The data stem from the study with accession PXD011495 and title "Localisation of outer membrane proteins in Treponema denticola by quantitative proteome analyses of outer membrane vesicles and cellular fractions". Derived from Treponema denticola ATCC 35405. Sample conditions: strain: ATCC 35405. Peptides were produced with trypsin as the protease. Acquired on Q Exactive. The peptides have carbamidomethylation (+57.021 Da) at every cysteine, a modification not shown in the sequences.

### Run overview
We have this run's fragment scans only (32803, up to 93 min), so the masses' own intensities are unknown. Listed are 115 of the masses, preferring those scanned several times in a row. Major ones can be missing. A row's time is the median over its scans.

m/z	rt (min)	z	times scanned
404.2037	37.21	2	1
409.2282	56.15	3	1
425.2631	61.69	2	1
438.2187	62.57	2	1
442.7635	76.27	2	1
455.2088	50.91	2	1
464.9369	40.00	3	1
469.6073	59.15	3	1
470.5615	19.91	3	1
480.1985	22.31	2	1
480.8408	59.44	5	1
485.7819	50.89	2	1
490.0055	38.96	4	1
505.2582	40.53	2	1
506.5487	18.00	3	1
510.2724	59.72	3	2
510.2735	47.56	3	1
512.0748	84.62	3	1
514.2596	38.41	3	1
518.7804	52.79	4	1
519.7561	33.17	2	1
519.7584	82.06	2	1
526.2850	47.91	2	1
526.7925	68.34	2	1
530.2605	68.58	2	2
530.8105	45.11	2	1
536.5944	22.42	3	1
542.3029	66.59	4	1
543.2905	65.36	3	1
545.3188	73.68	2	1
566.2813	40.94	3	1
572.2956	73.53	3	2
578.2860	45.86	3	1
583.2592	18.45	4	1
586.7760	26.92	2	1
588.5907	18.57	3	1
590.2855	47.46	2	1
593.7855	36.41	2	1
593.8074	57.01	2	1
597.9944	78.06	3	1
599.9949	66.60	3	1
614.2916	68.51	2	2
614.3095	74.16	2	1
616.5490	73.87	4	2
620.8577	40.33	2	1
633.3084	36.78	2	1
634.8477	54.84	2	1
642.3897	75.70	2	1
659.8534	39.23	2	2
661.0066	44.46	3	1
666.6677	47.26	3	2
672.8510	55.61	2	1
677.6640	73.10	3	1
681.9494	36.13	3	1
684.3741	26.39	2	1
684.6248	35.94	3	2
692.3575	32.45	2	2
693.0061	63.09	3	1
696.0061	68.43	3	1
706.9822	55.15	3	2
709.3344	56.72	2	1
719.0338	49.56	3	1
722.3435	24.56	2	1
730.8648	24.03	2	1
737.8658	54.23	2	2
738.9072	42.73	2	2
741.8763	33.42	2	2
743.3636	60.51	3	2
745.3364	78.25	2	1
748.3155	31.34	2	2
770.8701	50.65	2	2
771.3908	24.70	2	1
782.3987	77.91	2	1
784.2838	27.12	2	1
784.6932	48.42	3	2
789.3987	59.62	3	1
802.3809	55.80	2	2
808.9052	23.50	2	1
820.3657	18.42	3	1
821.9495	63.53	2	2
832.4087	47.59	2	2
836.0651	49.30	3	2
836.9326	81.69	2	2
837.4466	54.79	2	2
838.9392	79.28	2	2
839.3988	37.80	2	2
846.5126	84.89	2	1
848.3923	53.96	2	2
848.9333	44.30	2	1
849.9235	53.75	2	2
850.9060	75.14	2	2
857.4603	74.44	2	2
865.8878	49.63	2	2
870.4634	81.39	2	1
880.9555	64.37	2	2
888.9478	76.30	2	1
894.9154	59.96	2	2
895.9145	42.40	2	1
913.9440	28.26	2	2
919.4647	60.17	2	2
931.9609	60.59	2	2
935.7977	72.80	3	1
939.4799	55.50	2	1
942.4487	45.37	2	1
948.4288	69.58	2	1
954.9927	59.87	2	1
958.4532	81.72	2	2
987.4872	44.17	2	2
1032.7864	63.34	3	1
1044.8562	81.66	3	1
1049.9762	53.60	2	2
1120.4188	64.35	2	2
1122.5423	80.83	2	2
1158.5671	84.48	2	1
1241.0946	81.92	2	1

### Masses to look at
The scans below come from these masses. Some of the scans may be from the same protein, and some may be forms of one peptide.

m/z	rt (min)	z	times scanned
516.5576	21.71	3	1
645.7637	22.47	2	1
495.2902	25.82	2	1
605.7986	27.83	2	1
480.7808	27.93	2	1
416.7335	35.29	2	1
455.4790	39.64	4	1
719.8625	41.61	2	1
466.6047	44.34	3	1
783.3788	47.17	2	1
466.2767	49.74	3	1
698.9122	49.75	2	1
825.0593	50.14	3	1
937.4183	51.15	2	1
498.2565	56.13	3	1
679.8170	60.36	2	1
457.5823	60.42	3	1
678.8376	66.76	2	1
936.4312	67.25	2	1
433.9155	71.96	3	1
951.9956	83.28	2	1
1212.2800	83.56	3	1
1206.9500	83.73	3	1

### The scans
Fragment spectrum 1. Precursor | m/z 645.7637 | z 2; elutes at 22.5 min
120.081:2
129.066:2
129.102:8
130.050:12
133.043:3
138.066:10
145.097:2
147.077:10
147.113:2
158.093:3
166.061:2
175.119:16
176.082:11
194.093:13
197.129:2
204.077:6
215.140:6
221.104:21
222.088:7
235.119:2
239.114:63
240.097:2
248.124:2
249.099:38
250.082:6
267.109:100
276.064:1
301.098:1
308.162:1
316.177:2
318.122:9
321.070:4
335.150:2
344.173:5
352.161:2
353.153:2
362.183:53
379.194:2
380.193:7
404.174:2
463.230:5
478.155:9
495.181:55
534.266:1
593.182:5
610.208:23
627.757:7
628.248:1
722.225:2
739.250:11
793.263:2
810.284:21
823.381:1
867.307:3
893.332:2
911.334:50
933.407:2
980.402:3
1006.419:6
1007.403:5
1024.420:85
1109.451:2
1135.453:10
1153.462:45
Interpretation: HELTAEDCCR (firm, 99%)
Protein: Oligoendopeptidase F, putative (TDE_2001, Q73L64)
Peak identities:
m/z 175.119: y1+
m/z 335.150: y2+
m/z 495.181: y3+
m/z 610.208: y4+
m/z 739.250: y5+
m/z 810.284: y6+
m/z 911.334: y7+
m/z 1024.420: y8+
m/z 1153.462: y9+
m/z 267.109: b2+
m/z 380.193: b3+
m/z 158.093: y1-NH3+
m/z 318.122: y2-NH3+
m/z 478.155: y3-NH3+
m/z 593.182: y4-NH3+
m/z 722.225: y5-NH3+
m/z 793.263: y6-NH3+
m/z 893.332: y7-H2O+
m/z 1135.453: y9-H2O+
m/z 249.099: b2-H2O+
m/z 362.183: b3-H2O+
m/z 463.230: b4-H2O+
m/z 534.266: b5-H2O+
m/z 239.114: a2+
m/z 197.129: internal LT-H2O
m/z 215.140: internal LT
m/z 276.064: internal DC
m/z 321.070: internal CC
m/z 133.043: immonium C(cam)

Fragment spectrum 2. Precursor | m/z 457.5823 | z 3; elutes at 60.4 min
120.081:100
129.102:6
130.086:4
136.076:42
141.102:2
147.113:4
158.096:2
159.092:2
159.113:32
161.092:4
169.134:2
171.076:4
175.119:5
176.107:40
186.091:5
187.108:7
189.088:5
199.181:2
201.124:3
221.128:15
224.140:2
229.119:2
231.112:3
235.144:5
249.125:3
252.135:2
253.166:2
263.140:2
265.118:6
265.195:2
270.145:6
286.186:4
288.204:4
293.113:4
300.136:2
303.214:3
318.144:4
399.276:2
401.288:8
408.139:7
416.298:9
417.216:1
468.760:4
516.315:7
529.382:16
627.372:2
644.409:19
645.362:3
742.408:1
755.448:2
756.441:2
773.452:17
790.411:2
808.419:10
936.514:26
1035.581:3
Interpretation: FTSVYEDILRK (firm, 99%)
Protein: Oligoendopeptidase F, putative (TDE_2001, Q73L64)
Peak identities:
m/z 147.113: y1+
m/z 303.214: y2+
m/z 416.298: y3+
m/z 529.382: y4+
m/z 265.195: y4++
m/z 644.409: y5+
m/z 773.452: y6+
m/z 936.514: y7+
m/z 468.760: y7++
m/z 1035.581: y8+
m/z 249.125: b2+
m/z 129.102: y1-H2O+
m/z 130.086: y1-NH3+
m/z 286.186: y2-NH3+
m/z 755.448: y6-H2O+
m/z 231.112: b2-H2O+
m/z 318.144: b3-H2O+
m/z 417.216: b4-H2O+
m/z 221.128: a2+
m/z 159.113: internal SV-CO
m/z 161.092: internal TS-CO
m/z 171.076: internal TS-H2O
m/z 187.108: internal SV
m/z 189.088: internal TS
m/z 201.124: internal DI-CO
m/z 229.119: internal DI
m/z 235.144: internal VY-CO
m/z 263.140: internal VY
m/z 265.118: internal YE-CO
m/z 293.113: internal YE
m/z 408.139: internal YED
m/z 120.081: immonium F
m/z 136.076: immonium Y

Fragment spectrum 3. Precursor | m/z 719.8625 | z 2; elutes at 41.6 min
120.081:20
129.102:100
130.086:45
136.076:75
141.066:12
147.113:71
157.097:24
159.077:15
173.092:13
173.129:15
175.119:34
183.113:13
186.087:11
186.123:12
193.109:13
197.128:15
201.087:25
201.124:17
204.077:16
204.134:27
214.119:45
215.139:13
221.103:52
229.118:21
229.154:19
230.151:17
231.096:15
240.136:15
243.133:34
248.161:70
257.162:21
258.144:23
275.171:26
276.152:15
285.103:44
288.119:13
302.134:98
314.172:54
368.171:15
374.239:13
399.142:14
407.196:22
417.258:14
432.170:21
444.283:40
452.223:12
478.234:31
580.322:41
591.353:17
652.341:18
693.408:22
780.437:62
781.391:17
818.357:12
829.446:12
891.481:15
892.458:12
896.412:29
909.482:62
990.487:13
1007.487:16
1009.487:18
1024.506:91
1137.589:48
Interpretation: VGGAYCTHFPVTK isolated at M+2 (good, 90%)
Protein: Oligoendopeptidase F, putative (TDE_2001, Q73L64)
Peak identities:
m/z 147.113: y1+
m/z 248.161: y2+
m/z 444.283: y4+
m/z 591.353: y5+
m/z 157.097: b2+
m/z 214.119: b3+
m/z 130.086: y1-NH3+
m/z 230.151: y2-H2O+
m/z 129.102: a2+
m/z 186.123: a3+
m/z 186.087: internal GGA
m/z 399.142: internal CTH
m/z 120.081: immonium F
m/z 136.076: immonium Y

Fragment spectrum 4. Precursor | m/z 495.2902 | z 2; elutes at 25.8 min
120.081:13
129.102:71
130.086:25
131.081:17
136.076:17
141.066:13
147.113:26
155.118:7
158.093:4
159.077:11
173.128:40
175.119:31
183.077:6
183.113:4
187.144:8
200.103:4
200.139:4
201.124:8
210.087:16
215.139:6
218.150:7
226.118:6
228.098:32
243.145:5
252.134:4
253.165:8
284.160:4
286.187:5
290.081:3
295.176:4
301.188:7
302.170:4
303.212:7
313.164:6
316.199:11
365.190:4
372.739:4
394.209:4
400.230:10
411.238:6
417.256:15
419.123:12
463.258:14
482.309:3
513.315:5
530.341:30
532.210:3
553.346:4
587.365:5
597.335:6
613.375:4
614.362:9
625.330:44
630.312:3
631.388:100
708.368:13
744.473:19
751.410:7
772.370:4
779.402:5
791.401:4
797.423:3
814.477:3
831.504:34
Interpretation: GTSITLNKR (firm, 99%)
Protein: Oligoendopeptidase F, putative (TDE_2001, Q73L64)
Peak identities:
m/z 175.119: y1+
m/z 303.212: y2+
m/z 417.256: y3+
m/z 530.341: y4+
m/z 631.388: y5+
m/z 316.199: y5++
m/z 744.473: y6+
m/z 372.739: y6++
m/z 831.504: y7+
m/z 159.077: b2+
m/z 158.093: y1-NH3+
m/z 286.187: y2-NH3+
m/z 400.230: y3-NH3+
m/z 513.315: y4-NH3+
m/z 613.375: y5-H2O+
m/z 614.362: y5-NH3+
m/z 814.477: y7-NH3+
m/z 141.066: b2-H2O+
m/z 228.098: b3-H2O+
m/z 131.081: a2+
m/z 173.128: internal SI-CO
m/z 183.113: internal SI-H2O
m/z 187.144: internal IT-CO
m/z 201.124: internal SI
m/z 215.139: internal IT
m/z 243.145: internal NK
m/z 284.160: internal TSI-H2O
m/z 302.170: internal TSI

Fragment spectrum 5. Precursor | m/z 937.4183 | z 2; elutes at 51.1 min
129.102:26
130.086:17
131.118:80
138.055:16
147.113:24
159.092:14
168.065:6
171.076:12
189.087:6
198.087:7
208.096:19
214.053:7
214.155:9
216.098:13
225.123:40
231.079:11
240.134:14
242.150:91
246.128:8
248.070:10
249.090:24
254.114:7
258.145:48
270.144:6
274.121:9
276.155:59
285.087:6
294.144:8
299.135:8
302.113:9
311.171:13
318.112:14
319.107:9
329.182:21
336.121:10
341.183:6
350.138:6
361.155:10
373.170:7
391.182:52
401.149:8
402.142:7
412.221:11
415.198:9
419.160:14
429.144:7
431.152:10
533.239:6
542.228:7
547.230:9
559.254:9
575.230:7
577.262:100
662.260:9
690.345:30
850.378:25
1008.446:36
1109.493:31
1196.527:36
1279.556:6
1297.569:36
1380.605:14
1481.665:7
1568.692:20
Interpretation: LQSTM[+15.9949]TSTASCIWDEK (firm, 99%)
Protein: Oligoendopeptidase F, putative (TDE_2001, Q73L64)
Peak identities:
m/z 147.113: y1+
m/z 276.155: y2+
m/z 391.182: y3+
m/z 690.345: y5+
m/z 850.378: y6+
m/z 1008.446: y8+
m/z 1109.493: y9+
m/z 1196.527: y10+
m/z 242.150: b2+
m/z 329.182: b3+
m/z 577.262: b5+
m/z 1297.569: b12+
m/z 129.102: y1-H2O+
m/z 130.086: y1-NH3+
m/z 258.145: y2-H2O+
m/z 373.170: y3-H2O+
m/z 1380.605: y12-CH4SO+
m/z 1481.665: y13-CH4SO+
m/z 1568.692: y14-CH4SO+
m/z 225.123: b2-NH3+
m/z 311.171: b3-H2O+
m/z 412.221: b4-H2O+
m/z 559.254: b5-H2O+
m/z 1279.556: b12-H2O+
m/z 214.155: a2+
m/z 171.076: internal ST-H2O
m/z 189.087: internal ST
m/z 198.087: internal QS-H2O
m/z 216.098: internal QS
m/z 231.079: internal TM[+15.9949]-H2O
m/z 246.128: internal CI-CO
m/z 248.070: internal SC
m/z 249.090: internal TM[+15.9949]
m/z 274.121: internal CI
m/z 302.113: internal WD
m/z 318.112: internal STM[+15.9949]-H2O
m/z 319.107: internal ASC
m/z 336.121: internal STM[+15.9949]
m/z 350.138: internal TM[+15.9949]T
m/z 361.155: internal SCI
m/z 415.198: internal IWD
m/z 547.230: internal SCIW
m/z 575.230: internal CIWD
m/z 159.092: immonium W

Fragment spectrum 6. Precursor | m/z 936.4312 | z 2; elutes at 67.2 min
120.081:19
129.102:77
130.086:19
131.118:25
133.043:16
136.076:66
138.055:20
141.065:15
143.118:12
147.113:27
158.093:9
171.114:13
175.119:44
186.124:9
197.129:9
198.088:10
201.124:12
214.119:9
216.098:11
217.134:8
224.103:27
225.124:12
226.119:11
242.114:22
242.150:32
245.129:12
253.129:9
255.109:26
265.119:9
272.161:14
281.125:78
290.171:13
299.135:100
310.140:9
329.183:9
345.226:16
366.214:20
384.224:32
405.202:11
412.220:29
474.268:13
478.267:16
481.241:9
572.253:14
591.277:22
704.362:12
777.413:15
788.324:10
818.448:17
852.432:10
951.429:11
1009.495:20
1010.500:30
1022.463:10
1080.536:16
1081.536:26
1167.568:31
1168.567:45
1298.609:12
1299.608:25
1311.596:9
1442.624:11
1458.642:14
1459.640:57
Relative to scan 5, the neutral mass is about 1.97 Da lighter. Shared peaks include that scan's b2+, b3+ and y1+.
Interpretation: LQSTMTSTASCIWDE[+14.0157]K (good, 90%)
Protein: Oligoendopeptidase F, putative (TDE_2001, Q73L64)
Peak identities:
m/z 147.113: y1+
m/z 290.171: y2+
m/z 405.202: y3+
m/z 591.277: y4+
m/z 704.362: y5+
m/z 951.429: y7+
m/z 1022.463: y8+
m/z 1311.596: y11+
m/z 1442.624: y12+
m/z 242.150: b2+
m/z 329.183: b3+
m/z 129.102: y1-H2O+
m/z 130.086: y1-NH3+
m/z 272.161: y2-H2O+
m/z 225.124: b2-NH3+
m/z 412.220: b4-H2O+
m/z 133.043: immonium C(cam)

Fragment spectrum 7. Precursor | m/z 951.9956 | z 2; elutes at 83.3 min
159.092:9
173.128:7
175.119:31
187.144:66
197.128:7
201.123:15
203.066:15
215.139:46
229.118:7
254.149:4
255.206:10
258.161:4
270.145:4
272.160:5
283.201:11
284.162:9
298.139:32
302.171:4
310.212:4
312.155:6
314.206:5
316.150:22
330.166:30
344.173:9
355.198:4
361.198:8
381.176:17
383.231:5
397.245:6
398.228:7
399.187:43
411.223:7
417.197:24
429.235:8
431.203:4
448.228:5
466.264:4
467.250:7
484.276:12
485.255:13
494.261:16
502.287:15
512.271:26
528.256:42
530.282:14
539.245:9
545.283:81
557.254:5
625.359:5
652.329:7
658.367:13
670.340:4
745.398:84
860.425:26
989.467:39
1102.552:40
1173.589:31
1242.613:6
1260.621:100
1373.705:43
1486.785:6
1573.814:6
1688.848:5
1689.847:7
Interpretation: TLDSLISAIEDSLPSWR (firm, 99%)
Protein: Oligoendopeptidase F, putative (TDE_2001, Q73L64)
Peak identities:
m/z 175.119: y1+
m/z 361.198: y2+
m/z 448.228: y3+
m/z 545.283: y4+
m/z 658.367: y5+
m/z 745.398: y6+
m/z 860.425: y7+
m/z 989.467: y8+
m/z 1102.552: y9+
m/z 1173.589: y10+
m/z 1260.621: y11+
m/z 1373.705: y12+
m/z 1486.785: y13+
m/z 1573.814: y14+
m/z 1688.848: y15+
m/z 215.139: b2+
m/z 330.166: b3+
m/z 417.197: b4+
m/z 530.282: b5+
m/z 344.173: y2-NH3+
m/z 431.203: y3-NH3+
m/z 528.256: y4-NH3+
m/z 1242.613: y11-H2O+
m/z 197.128: b2-H2O+
m/z 312.155: b3-H2O+
m/z 399.187: b4-H2O+
m/z 512.271: b5-H2O+
m/z 625.359: b6-H2O+
m/z 187.144: a2+
m/z 302.171: a3+
m/z 502.287: a5+
m/z 173.128: internal SL-CO
m/z 201.123: internal SL
m/z 203.066: internal DS
m/z 229.118: internal LD
m/z 254.149: internal ISA-H2O
m/z 272.160: internal ISA
m/z 298.139: internal LDS-H2O
m/z 314.206: internal SLI
m/z 316.150: internal LDS
m/z 429.235: internal LDSL
m/z 159.092: immonium W
m/z 1689.847: y15+ isotope

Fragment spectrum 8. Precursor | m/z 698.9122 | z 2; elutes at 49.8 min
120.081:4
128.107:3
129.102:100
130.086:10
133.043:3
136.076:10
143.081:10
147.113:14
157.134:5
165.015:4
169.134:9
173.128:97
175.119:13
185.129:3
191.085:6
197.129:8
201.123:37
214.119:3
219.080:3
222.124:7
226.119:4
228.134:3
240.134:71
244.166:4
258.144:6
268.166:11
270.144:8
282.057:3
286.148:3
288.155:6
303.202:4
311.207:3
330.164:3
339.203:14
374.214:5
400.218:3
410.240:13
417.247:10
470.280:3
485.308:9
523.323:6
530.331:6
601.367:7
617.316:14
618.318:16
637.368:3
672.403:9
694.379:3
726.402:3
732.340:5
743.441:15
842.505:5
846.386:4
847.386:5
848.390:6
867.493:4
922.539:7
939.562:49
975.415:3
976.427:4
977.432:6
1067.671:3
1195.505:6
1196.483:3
Interpretation: SIEKPVAAALNGVK (firm, 99%)
Protein: Oligoendopeptidase F, putative (TDE_2001, Q73L64)
Peak identities:
m/z 147.113: y1+
m/z 303.202: y3+
m/z 417.247: y4+
m/z 530.331: y5+
m/z 601.367: y6+
m/z 672.403: y7+
m/z 743.441: y8+
m/z 842.505: y9+
m/z 939.562: y10+
m/z 470.280: y10++
m/z 201.123: b2+
m/z 330.164: b3+
m/z 867.493: b9+
m/z 129.102: y1-H2O+
m/z 130.086: y1-NH3+
m/z 400.218: y4-NH3+
m/z 922.539: y10-NH3+
m/z 173.128: a2+
m/z 143.081: internal AA
m/z 157.134: internal AL-CO
m/z 169.134: internal PV-CO
m/z 185.129: internal AL
m/z 197.129: internal PV
m/z 214.119: internal AAA
m/z 228.134: internal LN
m/z 240.134: internal EK-H2O
m/z 258.144: internal EK
m/z 268.166: internal PVA
m/z 339.203: internal PVAA
m/z 410.240: internal PVAAA
m/z 523.323: internal PVAAAL

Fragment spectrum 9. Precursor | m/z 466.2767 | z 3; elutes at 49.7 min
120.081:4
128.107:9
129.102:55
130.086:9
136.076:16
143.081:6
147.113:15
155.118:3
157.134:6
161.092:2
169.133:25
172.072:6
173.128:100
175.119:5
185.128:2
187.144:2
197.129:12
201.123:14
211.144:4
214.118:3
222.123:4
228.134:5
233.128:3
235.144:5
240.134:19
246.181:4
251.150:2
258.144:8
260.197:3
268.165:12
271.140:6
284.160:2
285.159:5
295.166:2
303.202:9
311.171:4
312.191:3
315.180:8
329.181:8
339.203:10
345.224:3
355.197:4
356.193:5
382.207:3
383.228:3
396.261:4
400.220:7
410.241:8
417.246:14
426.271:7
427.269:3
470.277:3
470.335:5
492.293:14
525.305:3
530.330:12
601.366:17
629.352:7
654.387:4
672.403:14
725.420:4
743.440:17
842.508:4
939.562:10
The same neutral mass as scan 8, at another charge and at about the same time. Shared peaks include that scan's y3+, y4+, y5+, y6+, y7+, y8+, y9+ and y10+.
Interpretation: SIEKPVAAALNGVK (firm, 99%)
Protein: Oligoendopeptidase F, putative (TDE_2001, Q73L64)
Peak identities:
m/z 147.113: y1+
m/z 246.181: y2+
m/z 303.202: y3+
m/z 417.246: y4+
m/z 530.330: y5+
m/z 601.366: y6+
m/z 672.403: y7+
m/z 743.440: y8+
m/z 842.508: y9+
m/z 939.562: y10+
m/z 201.123: b2+
m/z 654.387: b6+
m/z 725.420: b7+
m/z 129.102: y1-H2O+
m/z 130.086: y1-NH3+
m/z 400.220: y4-NH3+
m/z 173.128: a2+
m/z 143.081: internal AA
m/z 157.134: internal AL-CO
m/z 169.133: internal PV-CO
m/z 172.072: internal NG
m/z 185.128: internal AL
m/z 197.129: internal PV
m/z 214.118: internal AAA
m/z 228.134: internal LN
m/z 240.134: internal EK-H2O
m/z 258.144: internal EK
m/z 268.165: internal PVA
m/z 271.140: internal NGV
m/z 339.203: internal PVAA
m/z 355.197: internal EKP
m/z 356.193: internal ALNG
m/z 396.261: internal KPVA
m/z 410.241: internal PVAAA

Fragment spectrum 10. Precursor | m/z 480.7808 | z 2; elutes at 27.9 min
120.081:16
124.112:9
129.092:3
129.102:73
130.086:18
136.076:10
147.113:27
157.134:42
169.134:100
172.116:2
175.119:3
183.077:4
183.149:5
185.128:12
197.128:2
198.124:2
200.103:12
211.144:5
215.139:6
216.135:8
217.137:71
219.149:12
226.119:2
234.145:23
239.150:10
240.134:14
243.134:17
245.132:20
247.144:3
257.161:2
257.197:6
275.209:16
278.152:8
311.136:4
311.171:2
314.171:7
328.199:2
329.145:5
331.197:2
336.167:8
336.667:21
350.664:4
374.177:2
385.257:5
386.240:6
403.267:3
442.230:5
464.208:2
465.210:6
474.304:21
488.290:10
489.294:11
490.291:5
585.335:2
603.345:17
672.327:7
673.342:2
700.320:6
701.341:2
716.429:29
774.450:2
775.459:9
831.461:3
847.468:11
Interpretation: LMLEAQKK (firm, 99%)
Protein: Oligoendopeptidase F, putative (TDE_2001, Q73L64)
Peak identities:
m/z 147.113: y1+
m/z 275.209: y2+
m/z 403.267: y3+
m/z 474.304: y4+
m/z 603.345: y5+
m/z 716.429: y6+
m/z 847.468: y7+
m/z 245.132: b2+
m/z 129.102: y1-H2O+
m/z 130.086: y1-NH3+
m/z 257.197: y2-H2O+
m/z 385.257: y3-H2O+
m/z 386.240: y3-NH3+
m/z 585.335: y5-H2O+
m/z 217.137: a2+
m/z 311.136: internal EAQ-H2O
m/z 314.171: internal LEA
m/z 328.199: internal AQK
m/z 329.145: internal EAQ
m/z 374.177: internal MLE
m/z 442.230: internal LEAQ

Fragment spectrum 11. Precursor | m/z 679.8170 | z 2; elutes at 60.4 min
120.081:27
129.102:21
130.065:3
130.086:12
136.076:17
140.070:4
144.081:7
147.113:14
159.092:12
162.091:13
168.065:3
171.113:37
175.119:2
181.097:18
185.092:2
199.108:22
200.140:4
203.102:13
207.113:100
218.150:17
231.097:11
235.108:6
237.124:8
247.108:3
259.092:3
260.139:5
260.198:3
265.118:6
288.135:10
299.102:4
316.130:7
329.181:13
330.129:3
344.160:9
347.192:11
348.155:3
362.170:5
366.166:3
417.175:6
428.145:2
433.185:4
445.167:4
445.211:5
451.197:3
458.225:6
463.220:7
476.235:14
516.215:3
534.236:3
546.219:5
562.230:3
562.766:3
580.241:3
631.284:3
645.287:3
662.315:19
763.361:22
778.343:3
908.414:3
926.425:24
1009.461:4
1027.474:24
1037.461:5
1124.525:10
Interpretation: SFPTYTWEEAK (firm, 99%)
Protein: Oligoendopeptidase F, putative (TDE_2001, Q73L64)
Peak identities:
m/z 147.113: y1+
m/z 218.150: y2+
m/z 347.192: y3+
m/z 476.235: y4+
m/z 662.315: y5+
m/z 763.361: y6+
m/z 926.425: y7+
m/z 1027.474: y8+
m/z 1124.525: y9+
m/z 562.766: y9++
m/z 235.108: b2+
m/z 129.102: y1-H2O+
m/z 130.086: y1-NH3+
m/z 200.140: y2-H2O+
m/z 329.181: y3-H2O+
m/z 458.225: y4-H2O+
m/z 645.287: y5-NH3+
m/z 908.414: y7-H2O+
m/z 1009.461: y8-H2O+
m/z 207.113: a2+
m/z 171.113: internal PT-CO
m/z 181.097: internal PT-H2O
m/z 199.108: internal PT
m/z 231.097: internal EE-CO
m/z 237.124: internal TY-CO
m/z 247.108: internal TY-H2O
m/z 259.092: internal EE
m/z 260.139: internal TW-CO
m/z 265.118: internal TY
m/z 288.135: internal TW
m/z 316.130: internal WE
m/z 330.129: internal EEA
m/z 344.160: internal PTY-H2O
m/z 348.155: internal TYT-H2O
m/z 362.170: internal PTY
m/z 366.166: internal TYT
m/z 417.175: internal TWE
m/z 433.185: internal YTW-H2O
m/z 451.197: internal YTW
m/z 463.220: internal PTYT
m/z 546.219: internal TWEE
m/z 580.241: internal YTWE
m/z 778.343: internal PTYTWE
m/z 120.081: immonium F
m/z 136.076: immonium Y
m/z 159.092: immonium W

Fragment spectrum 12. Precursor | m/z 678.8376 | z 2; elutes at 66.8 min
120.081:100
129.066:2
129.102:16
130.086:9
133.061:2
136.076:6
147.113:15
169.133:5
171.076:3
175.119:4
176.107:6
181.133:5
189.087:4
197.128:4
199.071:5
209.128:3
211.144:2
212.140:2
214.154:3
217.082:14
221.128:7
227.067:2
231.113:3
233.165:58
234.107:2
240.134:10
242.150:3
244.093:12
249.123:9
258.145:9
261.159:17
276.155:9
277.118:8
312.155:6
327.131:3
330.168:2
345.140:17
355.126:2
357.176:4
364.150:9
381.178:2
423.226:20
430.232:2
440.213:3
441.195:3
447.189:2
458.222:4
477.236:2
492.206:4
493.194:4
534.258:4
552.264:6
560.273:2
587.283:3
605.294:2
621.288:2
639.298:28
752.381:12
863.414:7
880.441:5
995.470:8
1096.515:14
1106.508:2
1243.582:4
Interpretation: IFTDQISEFEK (firm, 99%)
Protein: Oligoendopeptidase F, putative (TDE_2001, Q73L64)
Peak identities:
m/z 147.113: y1+
m/z 276.155: y2+
m/z 423.226: y3+
m/z 552.264: y4+
m/z 639.298: y5+
m/z 752.381: y6+
m/z 880.441: y7+
m/z 995.470: y8+
m/z 1096.515: y9+
m/z 1243.582: y10+
m/z 261.159: b2+
m/z 477.236: b4+
m/z 605.294: b5+
m/z 129.102: y1-H2O+
m/z 130.086: y1-NH3+
m/z 258.145: y2-H2O+
m/z 534.258: y4-H2O+
m/z 621.288: y5-H2O+
m/z 863.414: y7-NH3+
m/z 587.283: b5-H2O+
m/z 233.165: a2+
m/z 189.087: internal TD-CO
m/z 199.071: internal TD-H2O
m/z 214.154: internal QI-CO
m/z 217.082: internal TD
m/z 221.128: internal FT-CO
m/z 231.113: internal FT-H2O
m/z 242.150: internal QI
m/z 244.093: internal DQ
m/z 249.123: internal FT
m/z 277.118: internal EF
m/z 312.155: internal ISE-H2O
m/z 327.131: internal TDQ-H2O
m/z 330.168: internal ISE
m/z 345.140: internal TDQ
m/z 357.176: internal DQI
m/z 364.150: internal FTD
m/z 458.222: internal TDQI
m/z 492.206: internal FTDQ
m/z 493.194: internal SEFE
m/z 120.081: immonium F

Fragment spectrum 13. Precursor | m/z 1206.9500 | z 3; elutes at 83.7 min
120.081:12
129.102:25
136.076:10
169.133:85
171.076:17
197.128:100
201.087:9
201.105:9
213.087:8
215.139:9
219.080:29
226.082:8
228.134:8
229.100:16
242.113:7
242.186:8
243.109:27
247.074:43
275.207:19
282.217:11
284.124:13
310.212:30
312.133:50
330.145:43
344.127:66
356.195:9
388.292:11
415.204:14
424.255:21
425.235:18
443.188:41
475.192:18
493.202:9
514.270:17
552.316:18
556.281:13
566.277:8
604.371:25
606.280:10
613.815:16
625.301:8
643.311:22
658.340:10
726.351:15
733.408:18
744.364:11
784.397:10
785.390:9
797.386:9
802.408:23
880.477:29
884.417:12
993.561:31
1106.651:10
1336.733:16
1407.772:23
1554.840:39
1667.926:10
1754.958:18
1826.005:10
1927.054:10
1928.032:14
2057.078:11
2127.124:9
Interpretation: DMPVINQSYPMTLAETASIFAETILFESEIKK isolated at M+2 (good, 95%)
Protein: Oligoendopeptidase F, putative (TDE_2001, Q73L64)
Peak identities:
m/z 275.207: y2+
m/z 388.292: y3+
m/z 604.371: y5+
m/z 733.408: y6+
m/z 880.477: y7+
m/z 993.561: y8+
m/z 1106.651: y9+
m/z 1336.733: y11+
m/z 1407.772: y12+
m/z 1554.840: y13+
m/z 1667.926: y14+
m/z 1754.958: y15+
m/z 1826.005: y16+
m/z 1927.054: y17+
m/z 2127.124: y19+
m/z 247.074: b2+
m/z 344.127: b3+
m/z 556.281: b5+
m/z 129.102: y1-H2O+
m/z 219.080: a2+
m/z 310.212: internal PVI
m/z 330.145: internal PMT
m/z 356.195: internal INQ
m/z 424.255: internal PVIN
m/z 493.202: internal NQSY
m/z 514.270: internal PMTLA
m/z 552.316: internal PVINQ
m/z 643.311: internal PMTLAE
m/z 120.081: immonium F
m/z 136.076: immonium Y

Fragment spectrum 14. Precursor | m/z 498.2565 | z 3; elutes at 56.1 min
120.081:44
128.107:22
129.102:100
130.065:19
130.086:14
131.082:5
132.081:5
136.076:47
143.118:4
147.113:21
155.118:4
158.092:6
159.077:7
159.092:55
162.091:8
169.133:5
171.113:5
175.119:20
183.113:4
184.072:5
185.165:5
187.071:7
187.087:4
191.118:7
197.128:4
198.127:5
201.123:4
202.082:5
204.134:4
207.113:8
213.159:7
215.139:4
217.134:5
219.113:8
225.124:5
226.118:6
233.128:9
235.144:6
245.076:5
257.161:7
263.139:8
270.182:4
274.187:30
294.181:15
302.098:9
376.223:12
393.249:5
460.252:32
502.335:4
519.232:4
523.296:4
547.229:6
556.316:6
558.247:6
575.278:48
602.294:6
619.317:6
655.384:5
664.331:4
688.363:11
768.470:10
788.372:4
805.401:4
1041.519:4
Interpretation: KAFASNWIDGEVR (firm, 99%)
Protein: Oligoendopeptidase F, putative (TDE_2001, Q73L64)
Peak identities:
m/z 175.119: y1+
m/z 274.187: y2+
m/z 460.252: y4+
m/z 575.278: y5+
m/z 688.363: y6+
m/z 619.317: b6+
m/z 805.401: b7+
m/z 158.092: y1-NH3+
m/z 257.161: y2-NH3+
m/z 558.247: y5-NH3+
m/z 183.113: b2-NH3+
m/z 602.294: b6-NH3+
m/z 788.372: b7-NH3+
m/z 302.098: internal DGE
m/z 120.081: immonium F
m/z 159.092: immonium W

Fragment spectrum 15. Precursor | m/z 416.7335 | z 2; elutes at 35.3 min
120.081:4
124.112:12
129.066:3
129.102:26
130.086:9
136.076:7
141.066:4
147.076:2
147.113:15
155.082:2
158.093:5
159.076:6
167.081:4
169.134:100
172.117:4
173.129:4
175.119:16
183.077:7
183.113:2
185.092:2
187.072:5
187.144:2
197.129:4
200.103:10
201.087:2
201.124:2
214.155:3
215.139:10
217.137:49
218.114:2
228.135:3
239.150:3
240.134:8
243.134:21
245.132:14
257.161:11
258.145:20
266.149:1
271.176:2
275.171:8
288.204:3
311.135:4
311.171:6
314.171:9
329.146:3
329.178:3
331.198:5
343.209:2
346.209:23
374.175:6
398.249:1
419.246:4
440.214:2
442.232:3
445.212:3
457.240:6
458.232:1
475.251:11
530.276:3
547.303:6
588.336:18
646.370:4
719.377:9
Relative to scan 10, this peptide measures about 128.09 Da lighter. Recurring here: scan 10's b2+ and y1+. Shifted by that mass: that scan's y3+ to 275.171 (y2+ here), y4+ to 346.209 (y3+ here), y5+ to 475.251 (y4+ here), y6+ to 588.336 (y5+ here), y7+ to 719.377 (y6+ here).
Interpretation: LMLEAQK (firm, 99%)
Protein: Oligoendopeptidase F, putative (TDE_2001, Q73L64)
Peak identities:
m/z 147.113: y1+
m/z 275.171: y2+
m/z 346.209: y3+
m/z 475.251: y4+
m/z 588.336: y5+
m/z 719.377: y6+
m/z 245.132: b2+
m/z 129.102: y1-H2O+
m/z 130.086: y1-NH3+
m/z 257.161: y2-H2O+
m/z 258.145: y2-NH3+
m/z 329.178: y3-NH3+
m/z 457.240: y4-H2O+
m/z 217.137: a2+
m/z 311.135: internal EAQ-H2O
m/z 314.171: internal LEA
m/z 329.146: internal EAQ
m/z 374.175: internal MLE
m/z 442.232: internal LEAQ
m/z 445.212: internal MLEA

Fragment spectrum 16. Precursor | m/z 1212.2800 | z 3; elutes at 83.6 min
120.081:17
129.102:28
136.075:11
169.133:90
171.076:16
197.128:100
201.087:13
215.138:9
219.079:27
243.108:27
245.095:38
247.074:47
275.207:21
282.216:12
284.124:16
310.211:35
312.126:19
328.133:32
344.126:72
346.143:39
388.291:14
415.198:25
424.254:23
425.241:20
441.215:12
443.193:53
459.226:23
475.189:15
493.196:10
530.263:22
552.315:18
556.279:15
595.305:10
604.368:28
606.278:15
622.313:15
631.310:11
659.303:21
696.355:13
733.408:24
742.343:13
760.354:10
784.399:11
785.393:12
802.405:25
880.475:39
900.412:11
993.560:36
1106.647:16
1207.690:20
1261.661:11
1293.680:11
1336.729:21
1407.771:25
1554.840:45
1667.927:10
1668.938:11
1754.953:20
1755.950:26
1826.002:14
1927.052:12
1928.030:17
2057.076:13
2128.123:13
Interpretation: DMPVINQSYPM[+15.9949]TLAETASIFAETILFESEIKK isolated at M+2 (good, 95%)
Protein: Oligoendopeptidase F, putative (TDE_2001, Q73L64)
Peak identities:
m/z 275.207: y2+
m/z 388.291: y3+
m/z 604.368: y5+
m/z 733.408: y6+
m/z 880.475: y7+
m/z 993.560: y8+
m/z 1106.647: y9+
m/z 1207.690: y10+
m/z 1336.729: y11+
m/z 1407.771: y12+
m/z 1554.840: y13+
m/z 1667.927: y14+
m/z 1754.953: y15+
m/z 1826.002: y16+
m/z 1927.052: y17+
m/z 247.074: b2+
m/z 344.126: b3+
m/z 443.193: b4+
m/z 556.279: b5+
m/z 129.102: y1-H2O+
m/z 219.079: a2+
m/z 415.198: a4+
m/z 310.211: internal PVI
m/z 328.133: internal PM[+15.9949]T-H2O
m/z 346.143: internal PM[+15.9949]T
m/z 424.254: internal PVIN
m/z 459.226: internal PM[+15.9949]TL
m/z 530.263: internal PM[+15.9949]TLA
m/z 552.315: internal PVINQ
m/z 659.303: internal PM[+15.9949]TLAE
m/z 120.081: immonium F
m/z 136.075: immonium Y
m/z 1668.938: y14+ isotope
m/z 1755.950: y15+ isotope

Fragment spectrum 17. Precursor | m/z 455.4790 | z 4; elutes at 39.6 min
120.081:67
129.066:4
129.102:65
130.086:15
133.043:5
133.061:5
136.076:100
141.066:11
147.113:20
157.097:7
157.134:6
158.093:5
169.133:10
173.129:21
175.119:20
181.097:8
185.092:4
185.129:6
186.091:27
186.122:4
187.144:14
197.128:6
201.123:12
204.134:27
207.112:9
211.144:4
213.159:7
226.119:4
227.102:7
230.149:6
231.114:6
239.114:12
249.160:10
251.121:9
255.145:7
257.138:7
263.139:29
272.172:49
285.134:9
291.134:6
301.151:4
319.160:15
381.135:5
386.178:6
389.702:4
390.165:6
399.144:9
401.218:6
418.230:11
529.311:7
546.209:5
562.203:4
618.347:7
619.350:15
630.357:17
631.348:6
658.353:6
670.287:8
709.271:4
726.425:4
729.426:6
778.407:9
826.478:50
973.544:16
Interpretation: VGGAYCTHFPVTKEPR (firm, 99%)
Protein: Oligoendopeptidase F, putative (TDE_2001, Q73L64)
Peak identities:
m/z 175.119: y1+
m/z 272.172: y2+
m/z 401.218: y3+
m/z 529.311: y4+
m/z 630.357: y5+
m/z 729.426: y6+
m/z 826.478: y7+
m/z 973.544: y8+
m/z 157.097: b2+
m/z 158.093: y1-NH3+
m/z 255.145: y2-NH3+
m/z 129.102: a2+
m/z 186.122: a3+
m/z 129.066: internal GA
m/z 169.133: internal PV-CO
m/z 173.129: internal VT-CO
m/z 197.128: internal PV
m/z 201.123: internal VT
m/z 227.102: internal EP
m/z 230.149: internal TK
m/z 239.114: internal TH
m/z 257.138: internal HF-CO
m/z 285.134: internal HF
m/z 381.135: internal CTH-H2O
m/z 399.144: internal CTH
m/z 546.209: internal CTHF
m/z 120.081: immonium F
m/z 133.043: immonium C(cam)
m/z 136.076: immonium Y

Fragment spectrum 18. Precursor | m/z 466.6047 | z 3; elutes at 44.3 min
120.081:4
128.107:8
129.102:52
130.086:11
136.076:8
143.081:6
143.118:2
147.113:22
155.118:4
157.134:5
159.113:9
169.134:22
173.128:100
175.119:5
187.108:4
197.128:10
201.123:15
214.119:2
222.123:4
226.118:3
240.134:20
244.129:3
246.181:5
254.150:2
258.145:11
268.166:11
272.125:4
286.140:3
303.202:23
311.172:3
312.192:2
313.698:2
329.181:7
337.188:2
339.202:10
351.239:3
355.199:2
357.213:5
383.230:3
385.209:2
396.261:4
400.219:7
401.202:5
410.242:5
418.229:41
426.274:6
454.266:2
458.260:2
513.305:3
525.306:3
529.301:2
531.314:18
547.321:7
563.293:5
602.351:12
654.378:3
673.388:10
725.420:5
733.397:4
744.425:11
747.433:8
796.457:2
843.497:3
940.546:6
Against scan 8, this peptide measures about 0.98 Da heavier. Recurring here: that scan's b2+, y1+ and y3+. Moved by the same mass: scan 8's y4+ to 418.229, y5+ to 531.314, y6+ to 602.351, y7+ to 673.388, y8+ to 744.425.
Interpretation: SIEKPVAAALN[+0.9840]GVK (firm, 99%)
Protein: Oligoendopeptidase F, putative (TDE_2001, Q73L64)
Peak identities:
m/z 147.113: y1+
m/z 246.181: y2+
m/z 303.202: y3+
m/z 418.229: y4+
m/z 531.314: y5+
m/z 602.351: y6+
m/z 673.388: y7+
m/z 744.425: y8+
m/z 843.497: y9+
m/z 940.546: y10+
m/z 201.123: b2+
m/z 458.260: b4+
m/z 654.378: b6+
m/z 725.420: b7+
m/z 796.457: b8+
m/z 129.102: y1-H2O+
m/z 130.086: y1-NH3+
m/z 400.219: y4-H2O+
m/z 401.202: y4-NH3+
m/z 173.128: a2+
m/z 143.081: internal AA
m/z 169.134: internal PV-CO
m/z 197.128: internal PV
m/z 214.119: internal AAA
m/z 240.134: internal EK-H2O
m/z 258.145: internal EK
m/z 268.166: internal PVA
m/z 272.125: internal N[+0.9840]GV
m/z 286.140: internal LN[+0.9840]G
m/z 337.188: internal EKP-H2O
m/z 339.202: internal PVAA
m/z 355.199: internal EKP
m/z 385.209: internal LN[+0.9840]GV
m/z 396.261: internal KPVA
m/z 410.242: internal PVAAA
m/z 454.266: internal EKPV

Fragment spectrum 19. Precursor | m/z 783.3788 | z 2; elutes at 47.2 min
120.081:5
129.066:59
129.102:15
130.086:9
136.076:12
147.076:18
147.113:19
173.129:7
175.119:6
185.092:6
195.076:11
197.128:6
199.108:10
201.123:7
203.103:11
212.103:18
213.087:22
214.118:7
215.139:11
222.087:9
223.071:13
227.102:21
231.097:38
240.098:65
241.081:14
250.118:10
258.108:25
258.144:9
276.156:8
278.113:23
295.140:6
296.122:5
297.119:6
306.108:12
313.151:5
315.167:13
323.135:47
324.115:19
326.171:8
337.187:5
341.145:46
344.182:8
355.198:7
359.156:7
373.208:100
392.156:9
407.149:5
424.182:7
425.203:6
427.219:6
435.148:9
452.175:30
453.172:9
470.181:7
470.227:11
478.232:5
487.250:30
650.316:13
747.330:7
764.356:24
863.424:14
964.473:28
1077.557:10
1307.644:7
Interpretation: unknown

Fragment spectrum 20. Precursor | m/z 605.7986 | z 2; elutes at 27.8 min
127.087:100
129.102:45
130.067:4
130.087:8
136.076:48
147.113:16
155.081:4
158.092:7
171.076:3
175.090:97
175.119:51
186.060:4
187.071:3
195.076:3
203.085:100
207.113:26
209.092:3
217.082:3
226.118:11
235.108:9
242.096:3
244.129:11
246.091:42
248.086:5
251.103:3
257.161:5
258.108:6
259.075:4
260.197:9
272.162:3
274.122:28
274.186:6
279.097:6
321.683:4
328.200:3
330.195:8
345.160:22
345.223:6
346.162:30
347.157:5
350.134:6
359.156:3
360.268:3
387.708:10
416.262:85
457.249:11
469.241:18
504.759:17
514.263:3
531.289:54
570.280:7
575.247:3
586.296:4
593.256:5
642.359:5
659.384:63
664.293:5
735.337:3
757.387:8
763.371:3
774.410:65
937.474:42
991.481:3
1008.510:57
Interpretation: AMAYDKDAAVR (firm, 99%)
Protein: Oligoendopeptidase F, putative (TDE_2001, Q73L64)
Peak identities:
m/z 175.119: y1+
m/z 274.186: y2+
m/z 345.223: y3+
m/z 416.262: y4+
m/z 531.289: y5+
m/z 659.384: y6+
m/z 330.195: y6++
m/z 774.410: y7+
m/z 387.708: y7++
m/z 937.474: y8+
m/z 469.241: y8++
m/z 1008.510: y9+
m/z 504.759: y9++
m/z 570.280: y10++
m/z 203.085: b2+
m/z 274.122: b3+
m/z 158.092: y1-NH3+
m/z 257.161: y2-NH3+
m/z 328.200: y3-NH3+
m/z 514.263: y5-NH3+
m/z 642.359: y6-NH3+
m/z 321.683: y6-NH3++
m/z 757.387: y7-NH3+
m/z 991.481: y9-NH3+
m/z 175.090: a2+
m/z 187.071: internal DA
m/z 207.113: internal AY-CO
m/z 235.108: internal AY
m/z 244.129: internal DK
m/z 251.103: internal YD-CO
m/z 258.108: internal DAA
m/z 279.097: internal YD
m/z 350.134: internal AYD
m/z 359.156: internal DKD
m/z 136.076: immonium Y

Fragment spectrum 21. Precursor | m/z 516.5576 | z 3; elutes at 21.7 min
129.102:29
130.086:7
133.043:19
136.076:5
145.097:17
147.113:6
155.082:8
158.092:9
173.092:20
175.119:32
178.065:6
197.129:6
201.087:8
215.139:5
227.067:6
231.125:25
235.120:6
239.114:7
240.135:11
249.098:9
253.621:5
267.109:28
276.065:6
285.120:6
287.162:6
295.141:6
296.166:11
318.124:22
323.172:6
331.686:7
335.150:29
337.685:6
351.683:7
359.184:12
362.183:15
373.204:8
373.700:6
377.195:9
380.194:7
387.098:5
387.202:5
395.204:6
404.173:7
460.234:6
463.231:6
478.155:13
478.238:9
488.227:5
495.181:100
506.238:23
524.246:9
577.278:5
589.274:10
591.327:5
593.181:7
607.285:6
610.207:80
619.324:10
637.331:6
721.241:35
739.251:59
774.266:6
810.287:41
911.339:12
Compared with scan 1, the neutral mass is about 257.14 Da heavier. Recurring here: that scan's y1+, y2+, y3+, y4+, y5+, y6+ and y7+. Shifted by that mass: that scan's b2+ to 524.246 (b4+ here), b3+ to 637.331 (b5+ here).
Interpretation: EKHELTAEDCCR (firm, 99%)
Protein: Oligoendopeptidase F, putative (TDE_2001, Q73L64)
Peak identities:
m/z 175.119: y1+
m/z 335.150: y2+
m/z 495.181: y3+
m/z 610.207: y4+
m/z 739.251: y5+
m/z 810.287: y6+
m/z 911.339: y7+
m/z 395.204: b3+
m/z 524.246: b4+
m/z 637.331: b5+
m/z 158.092: y1-NH3+
m/z 318.124: y2-NH3+
m/z 478.155: y3-NH3+
m/z 593.181: y4-NH3+
m/z 721.241: y5-H2O+
m/z 240.135: b2-H2O+
m/z 377.195: b3-H2O+
m/z 506.238: b4-H2O+
m/z 253.621: b4-H2O++
m/z 619.324: b5-H2O+
m/z 145.097: internal TA-CO
m/z 155.082: internal TA-H2O
m/z 173.092: internal TA
m/z 197.129: internal LT-H2O
m/z 201.087: internal AE
m/z 215.139: internal LT
m/z 239.114: internal HE-CO
m/z 249.098: internal HE-H2O
m/z 267.109: internal HE
m/z 276.065: internal DC
m/z 362.183: internal HEL-H2O
m/z 380.194: internal HEL
m/z 133.043: immonium C(cam)

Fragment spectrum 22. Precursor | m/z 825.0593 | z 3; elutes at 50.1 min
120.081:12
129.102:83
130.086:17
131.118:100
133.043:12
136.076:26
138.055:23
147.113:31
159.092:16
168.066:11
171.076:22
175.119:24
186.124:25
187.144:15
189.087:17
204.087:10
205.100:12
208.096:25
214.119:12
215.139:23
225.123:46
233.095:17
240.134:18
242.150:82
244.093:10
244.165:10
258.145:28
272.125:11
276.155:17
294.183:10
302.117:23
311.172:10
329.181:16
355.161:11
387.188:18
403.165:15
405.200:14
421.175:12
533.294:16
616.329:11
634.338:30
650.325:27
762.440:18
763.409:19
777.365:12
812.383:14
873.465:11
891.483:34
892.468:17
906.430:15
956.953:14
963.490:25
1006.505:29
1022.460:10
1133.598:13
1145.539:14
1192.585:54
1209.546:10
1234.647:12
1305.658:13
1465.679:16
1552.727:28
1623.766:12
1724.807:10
Compared with scan 5, this peptide measures about 599.33 Da heavier. Recurring here: scan 5's b2+, b3+, y1+ and y2+.
Interpretation: LQSTMTSTASCIWDEKTKEEK (firm, 99%)
Protein: Oligoendopeptidase F, putative (TDE_2001, Q73L64)
Peak identities:
m/z 147.113: y1+
m/z 276.155: y2+
m/z 405.200: y3+
m/z 533.294: y4+
m/z 634.338: y5+
m/z 762.440: y6+
m/z 891.483: y7+
m/z 1006.505: y8+
m/z 1192.585: y9+
m/z 1305.658: y10+
m/z 1465.679: y11+
m/z 1552.727: y12+
m/z 1623.766: y13+
m/z 812.383: y13++
m/z 1724.807: y14+
m/z 906.430: y15++
m/z 956.953: y16++
m/z 1022.460: y17++
m/z 242.150: b2+
m/z 329.181: b3+
m/z 129.102: y1-H2O+
m/z 130.086: y1-NH3+
m/z 258.145: y2-H2O+
m/z 387.188: y3-H2O+
m/z 616.329: y5-H2O+
m/z 873.465: y7-H2O+
m/z 225.123: b2-NH3+
m/z 311.172: b3-H2O+
m/z 171.076: internal ST-H2O
m/z 189.087: internal ST
m/z 205.100: internal TM-CO
m/z 233.095: internal TM
m/z 421.175: internal STMT
m/z 133.043: immonium C(cam)
m/z 159.092: immonium W

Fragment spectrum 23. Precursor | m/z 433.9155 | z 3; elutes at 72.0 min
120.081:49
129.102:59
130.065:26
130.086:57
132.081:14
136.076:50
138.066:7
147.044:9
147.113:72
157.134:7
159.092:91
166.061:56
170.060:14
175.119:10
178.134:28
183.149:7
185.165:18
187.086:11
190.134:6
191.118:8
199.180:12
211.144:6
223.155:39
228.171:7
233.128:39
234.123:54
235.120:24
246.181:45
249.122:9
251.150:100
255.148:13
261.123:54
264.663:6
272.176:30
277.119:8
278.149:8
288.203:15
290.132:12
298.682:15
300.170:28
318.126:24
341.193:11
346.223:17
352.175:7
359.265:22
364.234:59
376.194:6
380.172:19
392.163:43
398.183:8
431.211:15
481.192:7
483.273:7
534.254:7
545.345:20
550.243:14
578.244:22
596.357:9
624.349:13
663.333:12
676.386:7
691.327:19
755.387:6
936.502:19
Interpretation: LLHPYMWLVK (good, 90%); else LHLPYMWLVK (speculative, 5%)
These differ by one swap of neighbours.
Protein: Oligoendopeptidase F, putative (TDE_2001, Q73L64)
Peak identities (first sequence):
m/z 147.113: y1+
m/z 246.181: y2+
m/z 359.265: y3+
m/z 545.345: y4+
m/z 676.386: y5+
m/z 936.502: y7+
m/z 364.234: b3+
m/z 624.349: b5+
m/z 755.387: b6+
m/z 129.102: y1-H2O+
m/z 130.086: y1-NH3+
m/z 228.171: y2-H2O+
m/z 264.663: y4-NH3++
m/z 346.223: b3-H2O+
m/z 199.180: a2+
m/z 596.357: a5+
m/z 392.163: internal PYM
m/z 398.183: internal HPY
m/z 431.211: internal MWL
m/z 481.192: internal YMW
m/z 578.244: internal PYMW
m/z 691.327: internal PYMWL
m/z 136.076: immonium Y
m/z 159.092: immonium W

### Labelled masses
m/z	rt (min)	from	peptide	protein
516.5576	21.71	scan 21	EKHELTAEDCCR	Oligoendopeptidase F, putative (Q73L64)
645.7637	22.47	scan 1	HELTAEDCCR	Oligoendopeptidase F, putative (Q73L64)
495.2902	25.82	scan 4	GTSITLNKR	Oligoendopeptidase F, putative (Q73L64)
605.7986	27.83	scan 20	AMAYDKDAAVR	Oligoendopeptidase F, putative (Q73L64)
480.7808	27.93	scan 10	LMLEAQKK	Oligoendopeptidase F, putative (Q73L64)
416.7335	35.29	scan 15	LMLEAQK	Oligoendopeptidase F, putative (Q73L64)
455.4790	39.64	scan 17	VGGAYCTHFPVTKEPR	Oligoendopeptidase F, putative (Q73L64)
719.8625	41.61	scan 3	VGGAYCTHFPVTK isolated at M+2	Oligoendopeptidase F, putative (Q73L64)
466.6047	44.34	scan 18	SIEKPVAAALN[+0.9840]GVK	Oligoendopeptidase F, putative (Q73L64)
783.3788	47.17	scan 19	unknown	-
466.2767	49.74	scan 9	SIEKPVAAALNGVK	Oligoendopeptidase F, putative (Q73L64)
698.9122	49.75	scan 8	SIEKPVAAALNGVK	Oligoendopeptidase F, putative (Q73L64)
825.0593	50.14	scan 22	LQSTMTSTASCIWDEKTKEEK	Oligoendopeptidase F, putative (Q73L64)
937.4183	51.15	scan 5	LQSTM[+15.9949]TSTASCIWDEK	Oligoendopeptidase F, putative (Q73L64)
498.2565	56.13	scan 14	KAFASNWIDGEVR	Oligoendopeptidase F, putative (Q73L64)
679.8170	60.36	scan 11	SFPTYTWEEAK	Oligoendopeptidase F, putative (Q73L64)
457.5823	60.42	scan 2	FTSVYEDILRK	Oligoendopeptidase F, putative (Q73L64)
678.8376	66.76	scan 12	IFTDQISEFEK	Oligoendopeptidase F, putative (Q73L64)
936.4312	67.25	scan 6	LQSTMTSTASCIWDE[+14.0157]K	Oligoendopeptidase F, putative (Q73L64)
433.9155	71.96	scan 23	LLHPYMWLVK	Oligoendopeptidase F, putative (Q73L64)
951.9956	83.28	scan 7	TLDSLISAIEDSLPSWR	Oligoendopeptidase F, putative (Q73L64)
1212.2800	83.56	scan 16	DMPVINQSYPM[+15.9949]TLAETASIFAETILFESEIKK isolated at M+2	Oligoendopeptidase F, putative (Q73L64)
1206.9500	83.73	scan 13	DMPVINQSYPMTLAETASIFAETILFESEIKK isolated at M+2	Oligoendopeptidase F, putative (Q73L64)

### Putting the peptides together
- Scans 1, 2, 3, 4, 5, 6, 7, 8, 9, 10, 11, 12, 13, 14, 15, 16, 17, 18, 20, 21, 22 and 23: 18 peptides of Oligoendopeptidase F, putative (TDE_2001, Q73L64). These scans cover residues 169-189, 196-206, 219-241, 262-278, 305-315, 335-347, 351-366, 396-427, 466-485, 495-504, 540-550 and 579-589 of its 597 residues.